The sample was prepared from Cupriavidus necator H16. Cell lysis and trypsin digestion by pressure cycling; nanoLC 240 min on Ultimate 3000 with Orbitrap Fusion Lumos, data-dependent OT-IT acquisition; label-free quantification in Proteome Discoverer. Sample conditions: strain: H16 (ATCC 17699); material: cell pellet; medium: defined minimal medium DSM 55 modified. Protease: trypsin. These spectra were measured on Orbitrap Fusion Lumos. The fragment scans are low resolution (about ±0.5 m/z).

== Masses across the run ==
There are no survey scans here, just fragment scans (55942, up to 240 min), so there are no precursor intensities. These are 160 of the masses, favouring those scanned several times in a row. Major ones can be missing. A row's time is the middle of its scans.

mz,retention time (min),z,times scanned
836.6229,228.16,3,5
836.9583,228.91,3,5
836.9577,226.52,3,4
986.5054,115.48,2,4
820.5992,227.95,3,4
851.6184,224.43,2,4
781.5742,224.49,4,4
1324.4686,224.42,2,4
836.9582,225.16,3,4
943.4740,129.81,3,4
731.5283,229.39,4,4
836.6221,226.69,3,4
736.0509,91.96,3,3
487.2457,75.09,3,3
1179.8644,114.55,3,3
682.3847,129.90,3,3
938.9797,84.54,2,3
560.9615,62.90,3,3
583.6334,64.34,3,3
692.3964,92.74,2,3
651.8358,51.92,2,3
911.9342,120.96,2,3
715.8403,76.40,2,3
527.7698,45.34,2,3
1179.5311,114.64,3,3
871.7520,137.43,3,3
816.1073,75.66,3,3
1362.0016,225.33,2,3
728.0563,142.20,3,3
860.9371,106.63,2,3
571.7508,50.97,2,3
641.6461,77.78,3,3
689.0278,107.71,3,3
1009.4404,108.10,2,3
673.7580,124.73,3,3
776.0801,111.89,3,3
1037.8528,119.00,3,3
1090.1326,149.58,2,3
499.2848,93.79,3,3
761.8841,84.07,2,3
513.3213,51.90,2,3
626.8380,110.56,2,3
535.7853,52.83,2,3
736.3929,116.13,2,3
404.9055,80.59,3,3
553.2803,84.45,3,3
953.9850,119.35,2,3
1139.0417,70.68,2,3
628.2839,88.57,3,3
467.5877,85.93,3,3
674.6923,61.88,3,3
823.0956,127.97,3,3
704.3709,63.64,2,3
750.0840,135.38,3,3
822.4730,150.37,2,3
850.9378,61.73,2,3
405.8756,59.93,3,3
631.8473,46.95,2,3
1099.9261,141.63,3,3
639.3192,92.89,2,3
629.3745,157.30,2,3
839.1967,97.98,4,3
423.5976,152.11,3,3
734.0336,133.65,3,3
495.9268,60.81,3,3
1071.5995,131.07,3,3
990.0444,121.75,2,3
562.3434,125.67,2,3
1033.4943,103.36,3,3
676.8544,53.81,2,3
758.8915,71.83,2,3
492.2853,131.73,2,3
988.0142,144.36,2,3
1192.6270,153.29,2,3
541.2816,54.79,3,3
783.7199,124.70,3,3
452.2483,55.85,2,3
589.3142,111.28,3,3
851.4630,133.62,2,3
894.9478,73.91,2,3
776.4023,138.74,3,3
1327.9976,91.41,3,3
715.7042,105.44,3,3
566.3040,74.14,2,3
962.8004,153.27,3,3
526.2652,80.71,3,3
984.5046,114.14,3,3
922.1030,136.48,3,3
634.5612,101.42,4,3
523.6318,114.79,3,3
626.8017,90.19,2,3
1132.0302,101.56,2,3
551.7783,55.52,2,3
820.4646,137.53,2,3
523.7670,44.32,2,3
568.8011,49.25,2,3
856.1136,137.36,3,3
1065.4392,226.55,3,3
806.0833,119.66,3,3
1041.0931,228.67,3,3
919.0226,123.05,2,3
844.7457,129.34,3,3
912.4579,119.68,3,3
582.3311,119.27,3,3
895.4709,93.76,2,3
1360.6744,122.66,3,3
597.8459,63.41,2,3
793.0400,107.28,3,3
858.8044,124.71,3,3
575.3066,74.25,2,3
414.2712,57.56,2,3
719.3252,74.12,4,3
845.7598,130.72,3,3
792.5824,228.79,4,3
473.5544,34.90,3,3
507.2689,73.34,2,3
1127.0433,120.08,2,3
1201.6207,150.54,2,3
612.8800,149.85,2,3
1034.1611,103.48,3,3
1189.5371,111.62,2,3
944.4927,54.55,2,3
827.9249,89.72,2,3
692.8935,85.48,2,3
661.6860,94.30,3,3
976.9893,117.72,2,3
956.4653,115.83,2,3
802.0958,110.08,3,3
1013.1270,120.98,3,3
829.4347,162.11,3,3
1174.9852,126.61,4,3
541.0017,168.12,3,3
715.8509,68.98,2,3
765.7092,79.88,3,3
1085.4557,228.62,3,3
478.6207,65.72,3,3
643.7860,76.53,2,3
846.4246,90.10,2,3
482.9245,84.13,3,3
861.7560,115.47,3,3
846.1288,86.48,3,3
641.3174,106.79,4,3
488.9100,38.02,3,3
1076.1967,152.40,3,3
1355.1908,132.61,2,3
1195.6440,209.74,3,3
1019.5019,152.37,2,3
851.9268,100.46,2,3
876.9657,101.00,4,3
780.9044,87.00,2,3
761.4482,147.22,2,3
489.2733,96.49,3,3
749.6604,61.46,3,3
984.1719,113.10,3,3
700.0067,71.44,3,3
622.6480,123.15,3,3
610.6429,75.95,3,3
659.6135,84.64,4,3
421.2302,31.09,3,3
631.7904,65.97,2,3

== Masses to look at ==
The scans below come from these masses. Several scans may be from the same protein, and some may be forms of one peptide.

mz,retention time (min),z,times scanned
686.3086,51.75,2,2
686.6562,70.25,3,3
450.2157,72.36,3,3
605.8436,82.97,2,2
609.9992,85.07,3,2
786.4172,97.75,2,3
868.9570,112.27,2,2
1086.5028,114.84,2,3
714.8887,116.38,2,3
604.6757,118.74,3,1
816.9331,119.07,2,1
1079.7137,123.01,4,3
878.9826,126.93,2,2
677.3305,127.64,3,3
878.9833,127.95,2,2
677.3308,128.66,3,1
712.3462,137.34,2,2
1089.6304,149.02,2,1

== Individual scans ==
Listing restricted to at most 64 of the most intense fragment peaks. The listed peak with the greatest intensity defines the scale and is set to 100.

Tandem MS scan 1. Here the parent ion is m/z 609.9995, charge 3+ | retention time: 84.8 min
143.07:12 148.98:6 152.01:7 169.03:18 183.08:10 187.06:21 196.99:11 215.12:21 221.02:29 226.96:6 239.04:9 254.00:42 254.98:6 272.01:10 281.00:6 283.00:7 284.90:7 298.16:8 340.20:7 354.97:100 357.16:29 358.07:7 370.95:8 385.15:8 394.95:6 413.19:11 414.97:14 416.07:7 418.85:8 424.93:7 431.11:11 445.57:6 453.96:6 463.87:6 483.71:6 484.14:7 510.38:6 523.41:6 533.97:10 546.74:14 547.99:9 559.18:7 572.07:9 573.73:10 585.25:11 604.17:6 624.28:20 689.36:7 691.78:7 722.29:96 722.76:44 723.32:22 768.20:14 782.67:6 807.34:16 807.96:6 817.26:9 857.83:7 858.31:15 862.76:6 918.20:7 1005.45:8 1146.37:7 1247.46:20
Explained peaks: 431.11 = y3 +RQK, 689.36 = y5 +EE, 817.26 = y6 +Q, 918.20 = y7 +T, 1146.37 = y9 +DL, 573.73 = y9(2+), 1247.46 = y10 +T, 624.28 = y10(2+), 722.29 = y12(2+) +PV, 807.34 = y14(2+) +GI, 858.31 = y15(2+) +T, 215.12 = b2 +LT, 272.01 = b3 +G, 385.15 = b4 +I, 413.19 = y3-18, 196.99 = b2-18, 254.00 = b3-18, 768.20 = b14-18(2+), 187.06 = a2, 357.16 = a4, 604.17 = prec-18(3+)
Putative peptide: LTGIPVTDLTQEERQK - very high
Source protein: ATP-dependent Clp protease ATP-binding subunit (clpC2, Q0K1F3)

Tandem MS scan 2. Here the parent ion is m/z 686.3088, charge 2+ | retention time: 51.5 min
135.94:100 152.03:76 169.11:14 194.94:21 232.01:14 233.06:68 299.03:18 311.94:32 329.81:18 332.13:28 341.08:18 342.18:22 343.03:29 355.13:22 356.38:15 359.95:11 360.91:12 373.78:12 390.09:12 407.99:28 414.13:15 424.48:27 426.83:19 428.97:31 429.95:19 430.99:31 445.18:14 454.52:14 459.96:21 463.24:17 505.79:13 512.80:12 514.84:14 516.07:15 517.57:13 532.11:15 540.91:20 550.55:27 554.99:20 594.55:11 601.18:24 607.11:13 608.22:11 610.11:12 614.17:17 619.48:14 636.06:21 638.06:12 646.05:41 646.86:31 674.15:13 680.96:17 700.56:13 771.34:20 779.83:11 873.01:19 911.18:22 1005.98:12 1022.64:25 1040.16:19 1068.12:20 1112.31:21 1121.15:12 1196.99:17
Explained peaks: 390.09 = y4, 332.13 = b3 +M[+15.9949]IA, 233.06 = a2, 135.94 = immonium Y
Putative peptide: M[+15.9949]IAEDGADYATAK - high
Source protein: UDP-N-acetylmuramate--alanine ligase (H16_A3168, Q0K6X8)

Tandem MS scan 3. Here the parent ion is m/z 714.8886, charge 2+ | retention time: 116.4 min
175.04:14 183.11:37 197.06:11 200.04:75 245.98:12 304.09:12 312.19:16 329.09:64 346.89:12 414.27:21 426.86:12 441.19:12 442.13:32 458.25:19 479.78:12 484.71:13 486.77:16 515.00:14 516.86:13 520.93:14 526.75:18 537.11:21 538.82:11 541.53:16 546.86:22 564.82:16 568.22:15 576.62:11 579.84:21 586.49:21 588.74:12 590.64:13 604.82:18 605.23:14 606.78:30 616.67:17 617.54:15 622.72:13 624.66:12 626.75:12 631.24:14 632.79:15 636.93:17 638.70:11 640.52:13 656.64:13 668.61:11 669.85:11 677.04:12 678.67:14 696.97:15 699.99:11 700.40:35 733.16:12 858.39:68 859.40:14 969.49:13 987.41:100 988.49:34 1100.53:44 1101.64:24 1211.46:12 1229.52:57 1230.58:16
Explained peaks: 175.04 = y1 +R, 245.98 = y2 +A, 458.25 = y4 +VL, 700.40 = y6 +IE, 858.39 = y8 +SA, 987.41 = y9 +E, 1100.53 = y10 +I, 1229.52 = y11 +E, 200.04 = b2 +AQ, 329.09 = b3 +E, 442.13 = b4 +I, 441.19 = y4-17, 969.49 = y9-18, 859.40 = y8+i, 988.49 = y9+i, 1101.64 = y10+i, 1230.58 = y11+i
Putative peptide: AQEIESAIEVLAR - very high
Source protein: ATP-dependent Clp protease ATP-binding subunit (clpC2, Q0K1F3)

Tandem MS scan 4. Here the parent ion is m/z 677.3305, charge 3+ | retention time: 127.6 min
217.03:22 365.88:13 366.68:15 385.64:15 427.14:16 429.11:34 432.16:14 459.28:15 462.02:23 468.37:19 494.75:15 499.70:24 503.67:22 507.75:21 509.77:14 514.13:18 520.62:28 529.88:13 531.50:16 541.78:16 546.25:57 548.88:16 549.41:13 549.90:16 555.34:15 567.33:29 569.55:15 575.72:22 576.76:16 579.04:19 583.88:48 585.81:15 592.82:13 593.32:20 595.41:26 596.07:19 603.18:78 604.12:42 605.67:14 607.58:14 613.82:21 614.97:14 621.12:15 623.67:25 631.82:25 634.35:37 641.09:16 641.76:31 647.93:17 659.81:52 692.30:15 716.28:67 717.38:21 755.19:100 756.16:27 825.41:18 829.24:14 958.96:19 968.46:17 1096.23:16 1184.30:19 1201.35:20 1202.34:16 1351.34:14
Explained peaks: 432.16 = y4, 546.25 = y6 +GG, 603.18 = y7 +G, 716.28 = y8 +L, 829.24 = y9 +L, 825.41 = y16(2+), 641.09 = b5, 755.19 = b6 +N, 1201.35 = b10, 717.38 = y8+i, 756.16 = b6+i, 1202.34 = b10+i
Putative peptide: HQDM[+15.9949]LNPFDSLLGGGGLSR - very high
Source protein: ATP-dependent Clp protease ATP-binding subunit (clpC2, Q0K1F3)

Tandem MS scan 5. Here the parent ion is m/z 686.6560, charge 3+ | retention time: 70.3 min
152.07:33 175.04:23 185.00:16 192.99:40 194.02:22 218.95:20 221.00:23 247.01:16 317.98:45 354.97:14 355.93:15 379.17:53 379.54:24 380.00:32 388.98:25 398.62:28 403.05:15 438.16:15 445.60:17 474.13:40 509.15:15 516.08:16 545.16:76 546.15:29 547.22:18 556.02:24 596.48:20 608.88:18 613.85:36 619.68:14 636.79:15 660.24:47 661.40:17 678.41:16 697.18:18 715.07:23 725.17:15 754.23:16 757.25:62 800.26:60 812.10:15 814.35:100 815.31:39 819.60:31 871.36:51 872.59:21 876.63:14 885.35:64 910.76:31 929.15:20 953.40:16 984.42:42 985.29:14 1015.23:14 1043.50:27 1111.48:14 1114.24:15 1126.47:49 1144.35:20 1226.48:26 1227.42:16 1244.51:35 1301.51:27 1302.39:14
Explained peaks: 175.04 = y1 +R, 403.05 = y3 +ID, 474.13 = y4 +A, 545.16 = y5 +A, 660.24 = y6 +D, 757.25 = y7 +P, 379.17 = y7(2+), 814.35 = y8 +G, 885.35 = y9 +A, 1043.50 = y11 +GT, 1144.35 = y12 +T, 636.79 = y13(2+) +Q, 221.00 = b2 +GY, 1015.23 = b9, 1244.51 = b12 +GTA, 1301.51 = b13 +G, 697.18 = b6-18, 1226.48 = b12-18, 192.99 = a2, 546.15 = y5+i, 661.40 = y6+i, 815.31 = y8+i, 1227.42 = b12-18+i, 1302.39 = b13+i
Putative peptide: GYIDEHAQTGTAGPDAAIDR - very high
Source protein: ATP-dependent Clp protease ATP-binding subunit (clpC2, Q0K1F3)

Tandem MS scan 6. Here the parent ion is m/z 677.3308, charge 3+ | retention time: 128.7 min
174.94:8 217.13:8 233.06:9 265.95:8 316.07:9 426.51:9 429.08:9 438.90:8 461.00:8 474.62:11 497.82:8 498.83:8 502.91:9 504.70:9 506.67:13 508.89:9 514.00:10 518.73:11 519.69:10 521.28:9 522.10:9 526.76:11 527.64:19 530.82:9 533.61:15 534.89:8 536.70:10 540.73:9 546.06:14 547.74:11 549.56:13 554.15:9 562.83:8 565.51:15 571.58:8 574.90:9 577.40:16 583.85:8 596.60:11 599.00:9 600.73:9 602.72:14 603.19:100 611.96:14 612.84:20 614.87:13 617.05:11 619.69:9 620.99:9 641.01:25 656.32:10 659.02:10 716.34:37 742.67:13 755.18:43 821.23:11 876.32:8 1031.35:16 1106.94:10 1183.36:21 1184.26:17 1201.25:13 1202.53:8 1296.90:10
Same precursor as scan 4. The peaks in common include scan 4's b5, b6, b10, y6, y7 and y8.
Explained peaks: 174.94 = y1 +R, 546.06 = y6, 603.19 = y7 +G, 716.34 = y8 +L, 1031.35 = y11 +DSL, 265.95 = b2 +HQ, 641.01 = b5 +DM[+15.9949]L, 755.18 = b6 +N, 426.51 = b7(2+) +P, 1201.25 = b10 +FDS
Putative peptide: HQDM[+15.9949]LNPFDSLLGGGGLSR - very high
Source protein: ATP-dependent Clp protease ATP-binding subunit (clpC2, Q0K1F3)

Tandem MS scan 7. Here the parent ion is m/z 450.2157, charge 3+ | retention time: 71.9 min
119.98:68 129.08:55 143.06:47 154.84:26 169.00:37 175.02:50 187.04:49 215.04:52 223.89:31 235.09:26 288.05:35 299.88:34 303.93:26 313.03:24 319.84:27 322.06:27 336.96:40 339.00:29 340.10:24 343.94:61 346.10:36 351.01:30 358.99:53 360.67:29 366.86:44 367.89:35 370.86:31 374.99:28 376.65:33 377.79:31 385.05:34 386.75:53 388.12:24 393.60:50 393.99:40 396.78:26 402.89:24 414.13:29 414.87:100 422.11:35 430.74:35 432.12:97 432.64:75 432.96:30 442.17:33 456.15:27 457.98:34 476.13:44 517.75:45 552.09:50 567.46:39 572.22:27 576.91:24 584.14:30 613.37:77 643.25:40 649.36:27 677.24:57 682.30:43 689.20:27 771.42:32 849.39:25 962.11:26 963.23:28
Explained peaks: -
Putative peptide: unknown

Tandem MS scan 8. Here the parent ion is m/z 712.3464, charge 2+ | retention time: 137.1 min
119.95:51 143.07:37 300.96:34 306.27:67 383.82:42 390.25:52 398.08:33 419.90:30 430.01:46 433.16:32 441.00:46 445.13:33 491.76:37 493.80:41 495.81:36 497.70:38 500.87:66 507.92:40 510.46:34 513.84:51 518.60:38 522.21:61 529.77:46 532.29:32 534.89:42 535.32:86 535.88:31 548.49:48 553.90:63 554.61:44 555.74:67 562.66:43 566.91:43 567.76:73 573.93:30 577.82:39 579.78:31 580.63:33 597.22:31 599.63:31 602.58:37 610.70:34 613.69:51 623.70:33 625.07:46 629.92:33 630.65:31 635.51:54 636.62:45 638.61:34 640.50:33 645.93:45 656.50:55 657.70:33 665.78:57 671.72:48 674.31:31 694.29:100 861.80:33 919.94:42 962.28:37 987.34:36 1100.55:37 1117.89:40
Explained peaks: 625.07 = b5, 987.34 = b8 +YAQ, 1100.55 = b9 +L
Putative peptide: [-17.0265]-QLREDYAQLFGT - moderate
Source protein: Acyl-CoA synthetase (H16_B0174, Q0K4U9), if the peptide is right

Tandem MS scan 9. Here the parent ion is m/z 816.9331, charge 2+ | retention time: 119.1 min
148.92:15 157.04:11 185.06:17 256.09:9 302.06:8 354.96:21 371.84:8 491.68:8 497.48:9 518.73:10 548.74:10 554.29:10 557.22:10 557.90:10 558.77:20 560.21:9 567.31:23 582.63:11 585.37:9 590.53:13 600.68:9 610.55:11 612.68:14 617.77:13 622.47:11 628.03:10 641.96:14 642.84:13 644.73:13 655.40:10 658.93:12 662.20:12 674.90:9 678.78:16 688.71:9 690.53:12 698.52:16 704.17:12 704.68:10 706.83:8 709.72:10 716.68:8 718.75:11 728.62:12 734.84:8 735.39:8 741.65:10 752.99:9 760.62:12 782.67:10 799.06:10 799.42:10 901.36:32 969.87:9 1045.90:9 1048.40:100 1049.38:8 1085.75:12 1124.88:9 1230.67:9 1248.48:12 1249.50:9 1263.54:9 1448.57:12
Explained peaks: 901.36 = y8, 1048.40 = y9 +F, 1248.48 = y11 +TV, 1448.57 = y13 +AE, 185.06 = b2 +AL, 256.09 = b3 +A, 557.22 = a6, 157.04 = a2 or y1-18, 1049.38 = y9+i, 1249.50 = y11+i
Putative peptide: ALAETVFGDEQAIIR - high
Source protein: ATP-dependent Clp protease ATP-binding subunit (clpC2, Q0K1F3)

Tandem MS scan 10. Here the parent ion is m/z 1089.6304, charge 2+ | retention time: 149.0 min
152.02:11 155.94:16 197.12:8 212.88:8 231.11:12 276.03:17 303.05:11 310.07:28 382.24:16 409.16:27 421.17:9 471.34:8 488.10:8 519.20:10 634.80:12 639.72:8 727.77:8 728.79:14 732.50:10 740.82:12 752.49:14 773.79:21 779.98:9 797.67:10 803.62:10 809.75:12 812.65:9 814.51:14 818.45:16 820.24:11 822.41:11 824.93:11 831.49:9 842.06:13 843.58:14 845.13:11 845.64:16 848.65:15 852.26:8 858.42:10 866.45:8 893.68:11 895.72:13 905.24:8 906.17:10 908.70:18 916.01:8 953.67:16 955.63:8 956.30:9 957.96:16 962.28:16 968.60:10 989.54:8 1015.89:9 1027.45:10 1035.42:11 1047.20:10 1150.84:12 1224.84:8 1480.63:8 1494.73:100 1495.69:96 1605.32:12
Explained peaks: 634.80 = y11(2+), 1494.73 = y13 +PE, 797.67 = y14(2+) +V, 276.03 = b2 +FQ, 989.54 = b9-18, 1495.69 = y13+i
Putative peptide: FQPVLVPEPTVEQTIVILR - high
Source protein: ATP-dependent Clp protease ATP-binding subunit (clpC2, Q0K1F3)

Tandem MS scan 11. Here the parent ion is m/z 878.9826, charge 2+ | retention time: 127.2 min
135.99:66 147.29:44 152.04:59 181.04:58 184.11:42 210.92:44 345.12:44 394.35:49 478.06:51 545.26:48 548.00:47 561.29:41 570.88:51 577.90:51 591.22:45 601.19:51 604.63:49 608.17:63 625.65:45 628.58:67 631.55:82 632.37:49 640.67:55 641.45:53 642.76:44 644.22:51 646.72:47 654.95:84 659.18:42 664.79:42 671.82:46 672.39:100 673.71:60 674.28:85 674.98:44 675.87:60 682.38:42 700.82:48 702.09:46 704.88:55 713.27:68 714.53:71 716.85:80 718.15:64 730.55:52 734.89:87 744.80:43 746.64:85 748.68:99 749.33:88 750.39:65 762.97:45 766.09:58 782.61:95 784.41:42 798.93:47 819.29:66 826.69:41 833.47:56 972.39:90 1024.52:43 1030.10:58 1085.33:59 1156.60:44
Explained peaks: 972.39 = y9, 1085.33 = y10 +I, 1156.60 = y11 +A, 601.19 = b5, 672.39 = b6 +A
Putative peptide: FLPDKAIDLIDQAAAR - very high
Source protein: ATP-dependent Clp protease ATP-binding subunit (clpC2, Q0K1F3)

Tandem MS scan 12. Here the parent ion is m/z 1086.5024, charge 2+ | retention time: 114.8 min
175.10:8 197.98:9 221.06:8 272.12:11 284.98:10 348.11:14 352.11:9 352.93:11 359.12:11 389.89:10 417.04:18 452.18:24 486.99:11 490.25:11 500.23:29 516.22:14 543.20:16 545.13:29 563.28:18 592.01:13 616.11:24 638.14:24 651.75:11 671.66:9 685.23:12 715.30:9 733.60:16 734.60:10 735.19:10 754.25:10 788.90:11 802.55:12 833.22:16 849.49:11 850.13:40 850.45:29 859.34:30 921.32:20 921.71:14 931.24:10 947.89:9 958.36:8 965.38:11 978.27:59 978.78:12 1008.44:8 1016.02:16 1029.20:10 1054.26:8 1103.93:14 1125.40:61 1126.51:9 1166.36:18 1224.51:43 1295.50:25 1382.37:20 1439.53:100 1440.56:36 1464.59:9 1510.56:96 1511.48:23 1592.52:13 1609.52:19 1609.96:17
Explained peaks: 175.10 = y1 +R, 452.18 = y4 +GGY, 638.14 = y6 +AD, 850.13 = y8 +PD, 921.32 = y9 +A, 978.27 = y10 +G, 1125.40 = y11 +F, 1224.51 = y12 +V, 1295.50 = y13 +A, 1382.37 = y14 +S, 1439.53 = y15 +G, 1510.56 = y16 +A, 1609.52 = y17 +V, 735.19 = y7-18, 833.22 = y8-17, 545.13 = b6-18, 715.30 = b8-18, 859.34 = b10-18, 563.28 = b6 or y11(2+), 1126.51 = y11+i, 1440.56 = y15+i, 1511.48 = y16+i
Putative peptide: AGADTFVAGSAVFGAPDADGGYR - very high
Source protein: Ribulose-phosphate 3-epimerase 2 (rpe2, Q04539)

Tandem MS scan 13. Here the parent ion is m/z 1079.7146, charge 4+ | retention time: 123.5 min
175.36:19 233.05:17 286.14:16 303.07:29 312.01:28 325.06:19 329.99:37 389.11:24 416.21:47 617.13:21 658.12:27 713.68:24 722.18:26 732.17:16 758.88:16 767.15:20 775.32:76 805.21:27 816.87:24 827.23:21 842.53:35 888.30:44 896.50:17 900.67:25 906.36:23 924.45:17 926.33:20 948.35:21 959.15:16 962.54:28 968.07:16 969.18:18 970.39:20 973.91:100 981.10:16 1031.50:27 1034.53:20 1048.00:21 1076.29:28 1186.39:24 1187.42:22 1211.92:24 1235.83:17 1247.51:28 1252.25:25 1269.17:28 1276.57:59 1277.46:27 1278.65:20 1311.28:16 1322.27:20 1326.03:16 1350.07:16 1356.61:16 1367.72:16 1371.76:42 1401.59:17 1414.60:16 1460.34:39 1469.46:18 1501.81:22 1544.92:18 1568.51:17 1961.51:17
Explained peaks: 416.21 = y3 +LQR, 329.99 = y5(2+) +EL, 805.21 = y6 +M[+15.9949], 906.36 = y7 +T, 1034.53 = y8 +Q, 981.10 = b10, 1460.34 = b28(2+), 973.91 = b28(3+), 888.30 = y7-18, 303.07 = y2 or b4, 926.33 = b18(2+) or y24-18(3+), 1568.51 = b30-17(2+) or b30-18(2+)
Putative peptide: GMGGGM[+15.9949]DDDEHPGYSTEVPRESVDPTDAFSEQTM[+15.9949]ELLQR - low / GM[+15.9949]GGGMDDDEHPGYSTEVPRESVDPTDAFSEQTM[+15.9949]ELLQR - very low
Positional isomers that this scan does not fully resolve.
Source protein: a variant or close relative of ATP-dependent Clp protease ATP-binding subunit (clpC2, Q0K1F3)

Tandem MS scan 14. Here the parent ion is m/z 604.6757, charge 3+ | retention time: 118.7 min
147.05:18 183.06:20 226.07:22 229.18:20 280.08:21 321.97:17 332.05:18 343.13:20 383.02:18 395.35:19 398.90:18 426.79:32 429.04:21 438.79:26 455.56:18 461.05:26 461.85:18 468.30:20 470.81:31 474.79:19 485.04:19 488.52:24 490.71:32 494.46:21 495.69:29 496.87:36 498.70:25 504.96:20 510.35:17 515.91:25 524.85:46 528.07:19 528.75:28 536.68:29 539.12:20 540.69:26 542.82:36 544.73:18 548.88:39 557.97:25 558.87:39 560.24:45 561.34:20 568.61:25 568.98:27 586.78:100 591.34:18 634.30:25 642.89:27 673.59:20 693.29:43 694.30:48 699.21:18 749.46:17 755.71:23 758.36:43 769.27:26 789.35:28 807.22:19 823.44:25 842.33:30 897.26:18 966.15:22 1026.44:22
Explained peaks: 147.05 = y1 +K, 560.24 = y5, 557.97 = y10(2+), 642.89 = y12(2+) +GL, 429.04 = y12(3+), 693.29 = y13(2+) +T, 758.36 = y14(2+) +E, 528.07 = b5, 769.27 = b8 +GLA, 897.26 = b9 +K, 1026.44 = b10 +E, 280.08 = b3-18, 561.34 = y5+i
Putative peptide: [-17.0265]-QSVETGLAKEILGDKLK - high
Source protein: ATP-dependent Clp protease ATP-binding subunit (clpC2, Q0K1F3)

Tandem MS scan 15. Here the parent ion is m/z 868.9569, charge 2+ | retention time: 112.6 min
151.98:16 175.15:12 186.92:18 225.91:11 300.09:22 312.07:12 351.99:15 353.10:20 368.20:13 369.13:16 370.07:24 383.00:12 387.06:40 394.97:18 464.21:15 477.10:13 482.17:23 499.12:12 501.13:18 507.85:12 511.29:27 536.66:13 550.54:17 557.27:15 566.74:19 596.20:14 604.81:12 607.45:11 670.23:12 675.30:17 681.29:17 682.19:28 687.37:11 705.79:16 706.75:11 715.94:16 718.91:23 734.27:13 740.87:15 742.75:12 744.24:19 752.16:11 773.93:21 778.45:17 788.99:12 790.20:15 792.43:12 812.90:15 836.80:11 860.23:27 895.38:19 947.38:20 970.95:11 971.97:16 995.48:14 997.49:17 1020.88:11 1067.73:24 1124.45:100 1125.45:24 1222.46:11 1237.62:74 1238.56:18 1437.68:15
Explained peaks: 681.29 = y5, 895.38 = y7 +TL, 1124.45 = y10 +GAT, 1237.62 = y11 +I, 1437.68 = y13 +SL, 186.92 = b2 +GE, 300.09 = b3 +L, 387.06 = b4 +S, 670.23 = b7 +LIG, 369.13 = b4-18, 482.17 = b5-18, 1125.45 = y10+i, 1238.56 = y11+i
Putative peptide: GELSLIGATTLNEYQK - very high
Source protein: ATP-dependent Clp protease ATP-binding subunit (clpC2, Q0K1F3)

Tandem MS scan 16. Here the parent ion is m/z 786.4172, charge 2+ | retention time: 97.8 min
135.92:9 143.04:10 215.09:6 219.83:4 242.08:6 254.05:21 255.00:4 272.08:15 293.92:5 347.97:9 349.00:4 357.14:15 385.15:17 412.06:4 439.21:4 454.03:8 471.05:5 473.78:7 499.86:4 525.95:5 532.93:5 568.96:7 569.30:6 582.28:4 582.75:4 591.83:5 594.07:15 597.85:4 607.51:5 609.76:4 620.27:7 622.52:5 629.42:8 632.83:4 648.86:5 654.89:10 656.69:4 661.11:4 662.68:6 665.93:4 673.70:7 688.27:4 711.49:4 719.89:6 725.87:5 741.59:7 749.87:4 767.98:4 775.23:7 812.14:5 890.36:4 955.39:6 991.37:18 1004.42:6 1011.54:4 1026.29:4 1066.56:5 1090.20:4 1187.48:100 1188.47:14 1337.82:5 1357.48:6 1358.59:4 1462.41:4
Against scan 1, this peptide measures about 256.16 Da lighter. Recurring here: scan 1's b2, b3 and b4. Shifted by that mass, divided by the ion's charge: scan 1's y9 to 890.36 (y7 here), y10 to 991.37 (y8 here), y12(2+) to 594.07 (y10(2+) here).
Explained peaks: 775.23 = y6, 890.36 = y7 +D, 991.37 = y8 +T, 1187.48 = y10 +PV, 594.07 = y10(2+), 215.09 = b2 +LT, 272.08 = b3 +G, 385.15 = b4 +I, 1011.54 = b10, 254.05 = b3-18, 357.14 = a4, 1188.47 = y10+i
Putative peptide: LTGIPVTDLTQEER - very high
Source protein: ATP-dependent Clp protease ATP-binding subunit (clpC2, Q0K1F3)

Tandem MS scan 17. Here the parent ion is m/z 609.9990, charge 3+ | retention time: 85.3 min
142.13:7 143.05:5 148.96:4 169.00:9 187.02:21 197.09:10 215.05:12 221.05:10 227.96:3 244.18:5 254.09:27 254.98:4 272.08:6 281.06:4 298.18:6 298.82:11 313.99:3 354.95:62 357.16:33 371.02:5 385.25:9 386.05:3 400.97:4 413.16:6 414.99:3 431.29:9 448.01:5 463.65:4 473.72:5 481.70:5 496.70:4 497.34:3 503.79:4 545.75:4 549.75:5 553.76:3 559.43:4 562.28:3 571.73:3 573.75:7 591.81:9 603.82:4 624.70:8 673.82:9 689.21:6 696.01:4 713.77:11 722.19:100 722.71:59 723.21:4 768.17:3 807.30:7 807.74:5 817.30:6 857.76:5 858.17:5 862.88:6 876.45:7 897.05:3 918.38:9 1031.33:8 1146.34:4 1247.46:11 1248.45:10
Same precursor as scan 1. Shared peaks include scan 1's y5, y6, y7, y9(2+), y10, y12(2+), y14(2+) and y15(2+).
Explained peaks: 431.29 = y3 +RQK, 689.21 = y5 +EE, 817.30 = y6 +Q, 918.38 = y7 +T, 1031.33 = y8 +L, 573.75 = y9(2+) +D, 1247.46 = y10 +T, 673.82 = y11(2+) +V, 722.19 = y12(2+) +P, 807.30 = y14(2+) +GI, 858.17 = y15(2+) +T, 215.05 = b2 +LT, 272.08 = b3 +G, 385.25 = b4 +I, 413.16 = y3-18, 197.09 = b2-18, 254.09 = b3-18, 187.02 = a2, 244.18 = a3, 357.16 = a4, 713.77 = y12-17(2+) or y12-18(2+), 1248.45 = y10+i
Putative peptide: LTGIPVTDLTQEERQK - very high
Source protein: ATP-dependent Clp protease ATP-binding subunit (clpC2, Q0K1F3)

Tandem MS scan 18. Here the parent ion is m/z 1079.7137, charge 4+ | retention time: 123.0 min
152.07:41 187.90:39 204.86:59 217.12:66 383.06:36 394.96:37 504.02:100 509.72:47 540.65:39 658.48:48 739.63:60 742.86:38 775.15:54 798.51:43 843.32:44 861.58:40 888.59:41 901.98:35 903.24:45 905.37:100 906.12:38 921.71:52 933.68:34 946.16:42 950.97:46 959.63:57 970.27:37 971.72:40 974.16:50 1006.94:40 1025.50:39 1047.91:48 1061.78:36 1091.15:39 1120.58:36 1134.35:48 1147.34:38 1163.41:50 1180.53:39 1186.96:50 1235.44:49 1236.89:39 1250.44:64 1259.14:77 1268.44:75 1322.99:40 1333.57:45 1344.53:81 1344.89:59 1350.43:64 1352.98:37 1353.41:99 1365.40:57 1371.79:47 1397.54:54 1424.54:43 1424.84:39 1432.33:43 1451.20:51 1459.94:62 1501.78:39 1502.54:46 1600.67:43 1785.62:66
Explained peaks: 152.07 = y2(2+) +QR, 1163.41 = y9, 1250.44 = y10 +S, 1397.54 = y11 +F, 204.86 = b2 +GM[+15.9949], 1268.44 = b24(2+), 1424.54 = b27(2+) +PTD, 1459.94 = b28(2+) +A
Putative peptide: GM[+15.9949]GGGMDDDEHPGYSTEVPRESVDPTDAFSEQTM[+15.9949]ELLQR - low / GMGGGM[+15.9949]DDDEHPGYSTEVPRESVDPTDAFSEQTM[+15.9949]ELLQR - very low
Positional isomers that this scan does not fully resolve.
Source protein: a variant or close relative of ATP-dependent Clp protease ATP-binding subunit (clpC2, Q0K1F3)

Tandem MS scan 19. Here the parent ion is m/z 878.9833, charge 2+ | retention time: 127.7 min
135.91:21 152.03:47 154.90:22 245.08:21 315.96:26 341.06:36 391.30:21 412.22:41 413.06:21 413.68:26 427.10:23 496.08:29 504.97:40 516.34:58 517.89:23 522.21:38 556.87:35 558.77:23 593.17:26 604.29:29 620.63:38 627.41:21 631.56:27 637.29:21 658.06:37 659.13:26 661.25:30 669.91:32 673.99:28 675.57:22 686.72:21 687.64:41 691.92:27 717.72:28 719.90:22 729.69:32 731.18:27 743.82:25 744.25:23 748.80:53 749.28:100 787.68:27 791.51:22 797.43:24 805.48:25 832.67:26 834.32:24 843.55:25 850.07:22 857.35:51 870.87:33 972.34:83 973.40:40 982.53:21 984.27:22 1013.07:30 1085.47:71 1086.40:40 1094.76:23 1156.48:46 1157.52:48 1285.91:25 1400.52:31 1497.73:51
Same precursor as scan 11. Recurring here: scan 11's y9, y10 and y11.
Explained peaks: 516.34 = y5, 744.25 = y7 +ID, 857.35 = y8 +L, 972.34 = y9 +D, 1085.47 = y10 +I, 1156.48 = y11 +A, 749.28 = y14(2+) +PDK, 805.48 = y15(2+) +L, 870.87 = prec-17(2+), 973.40 = y9+i, 1086.40 = y10+i
Putative peptide: FLPDKAIDLIDQAAAR - very high
Source protein: ATP-dependent Clp protease ATP-binding subunit (clpC2, Q0K1F3)

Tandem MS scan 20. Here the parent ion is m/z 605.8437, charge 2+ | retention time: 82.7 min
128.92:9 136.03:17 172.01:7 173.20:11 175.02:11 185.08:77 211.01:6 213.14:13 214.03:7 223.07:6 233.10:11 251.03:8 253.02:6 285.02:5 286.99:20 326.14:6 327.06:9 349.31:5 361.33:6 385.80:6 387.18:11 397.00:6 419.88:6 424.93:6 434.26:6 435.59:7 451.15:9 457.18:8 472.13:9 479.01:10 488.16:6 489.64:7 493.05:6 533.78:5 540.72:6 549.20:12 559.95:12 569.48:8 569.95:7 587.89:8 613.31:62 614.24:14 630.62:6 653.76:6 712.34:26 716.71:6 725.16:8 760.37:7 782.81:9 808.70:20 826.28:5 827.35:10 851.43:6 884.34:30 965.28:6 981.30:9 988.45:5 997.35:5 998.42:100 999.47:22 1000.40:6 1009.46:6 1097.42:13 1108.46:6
Explained peaks: 175.02 = y1 +R, 387.18 = y3 +VL, 613.31 = y5 +PE, 712.34 = y6 +V, 827.35 = y7 +D, 884.34 = y8 +G, 998.42 = y9 +N, 1097.42 = y10 +V, 549.20 = y10(2+), 213.14 = b2 +IV, 327.06 = b3 +N, 185.08 = a2, 614.24 = y5+i, 999.47 = y9+i
Putative peptide: IVNGDVPEVLR - very high
Source protein: ATP-dependent Clp protease ATP-binding subunit (clpC2, Q0K1F3)

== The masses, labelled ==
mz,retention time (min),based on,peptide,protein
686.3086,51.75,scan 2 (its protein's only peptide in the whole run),M[+15.9949]IAEDGADYATAK,UDP-N-acetylmuramate--alanine ligase (Q0K6X8) (rests on one peptide)
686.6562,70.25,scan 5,GYIDEHAQTGTAGPDAAIDR,clpC2
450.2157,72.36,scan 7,no label,-
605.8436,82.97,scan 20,IVNGDVPEVLR,clpC2
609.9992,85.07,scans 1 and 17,LTGIPVTDLTQEERQK,clpC2
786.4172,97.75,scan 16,LTGIPVTDLTQEER,clpC2
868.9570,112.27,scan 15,GELSLIGATTLNEYQK,clpC2
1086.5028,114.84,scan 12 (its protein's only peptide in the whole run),AGADTFVAGSAVFGAPDADGGYR,rpe2 (rests on one peptide)
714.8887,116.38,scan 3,AQEIESAIEVLAR,clpC2
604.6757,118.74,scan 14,[-17.0265]-QSVETGLAKEILGDKLK,clpC2
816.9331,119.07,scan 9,ALAETVFGDEQAIIR,clpC2
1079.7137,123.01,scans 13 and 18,GM[+15.9949]GGGMDDDEHPGYSTEVPRESVDPTDAFSEQTM[+15.9949]ELLQR (site uncertain),a variant or close relative of clpC2
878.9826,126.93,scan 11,FLPDKAIDLIDQAAAR,clpC2
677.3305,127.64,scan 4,HQDM[+15.9949]LNPFDSLLGGGGLSR,clpC2
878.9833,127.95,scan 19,FLPDKAIDLIDQAAAR,clpC2
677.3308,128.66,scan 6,HQDM[+15.9949]LNPFDSLLGGGGLSR,clpC2
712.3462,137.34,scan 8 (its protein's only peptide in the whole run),[-17.0265]-QLREDYAQLFGT (uncertain),"Acyl-CoA synthetase (Q0K4U9), if the peptide is right (rests on one peptide)"
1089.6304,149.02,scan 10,FQPVLVPEPTVEQTIVILR,clpC2

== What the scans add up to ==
- Scans 1, 3, 4, 5, 6, 9, 10, 11, 13, 14, 15, 16, 17, 18, 19 and 20: 12 peptides of ATP-dependent Clp protease ATP-binding subunit (clpC2, Q0K1F3) or of its close relatives.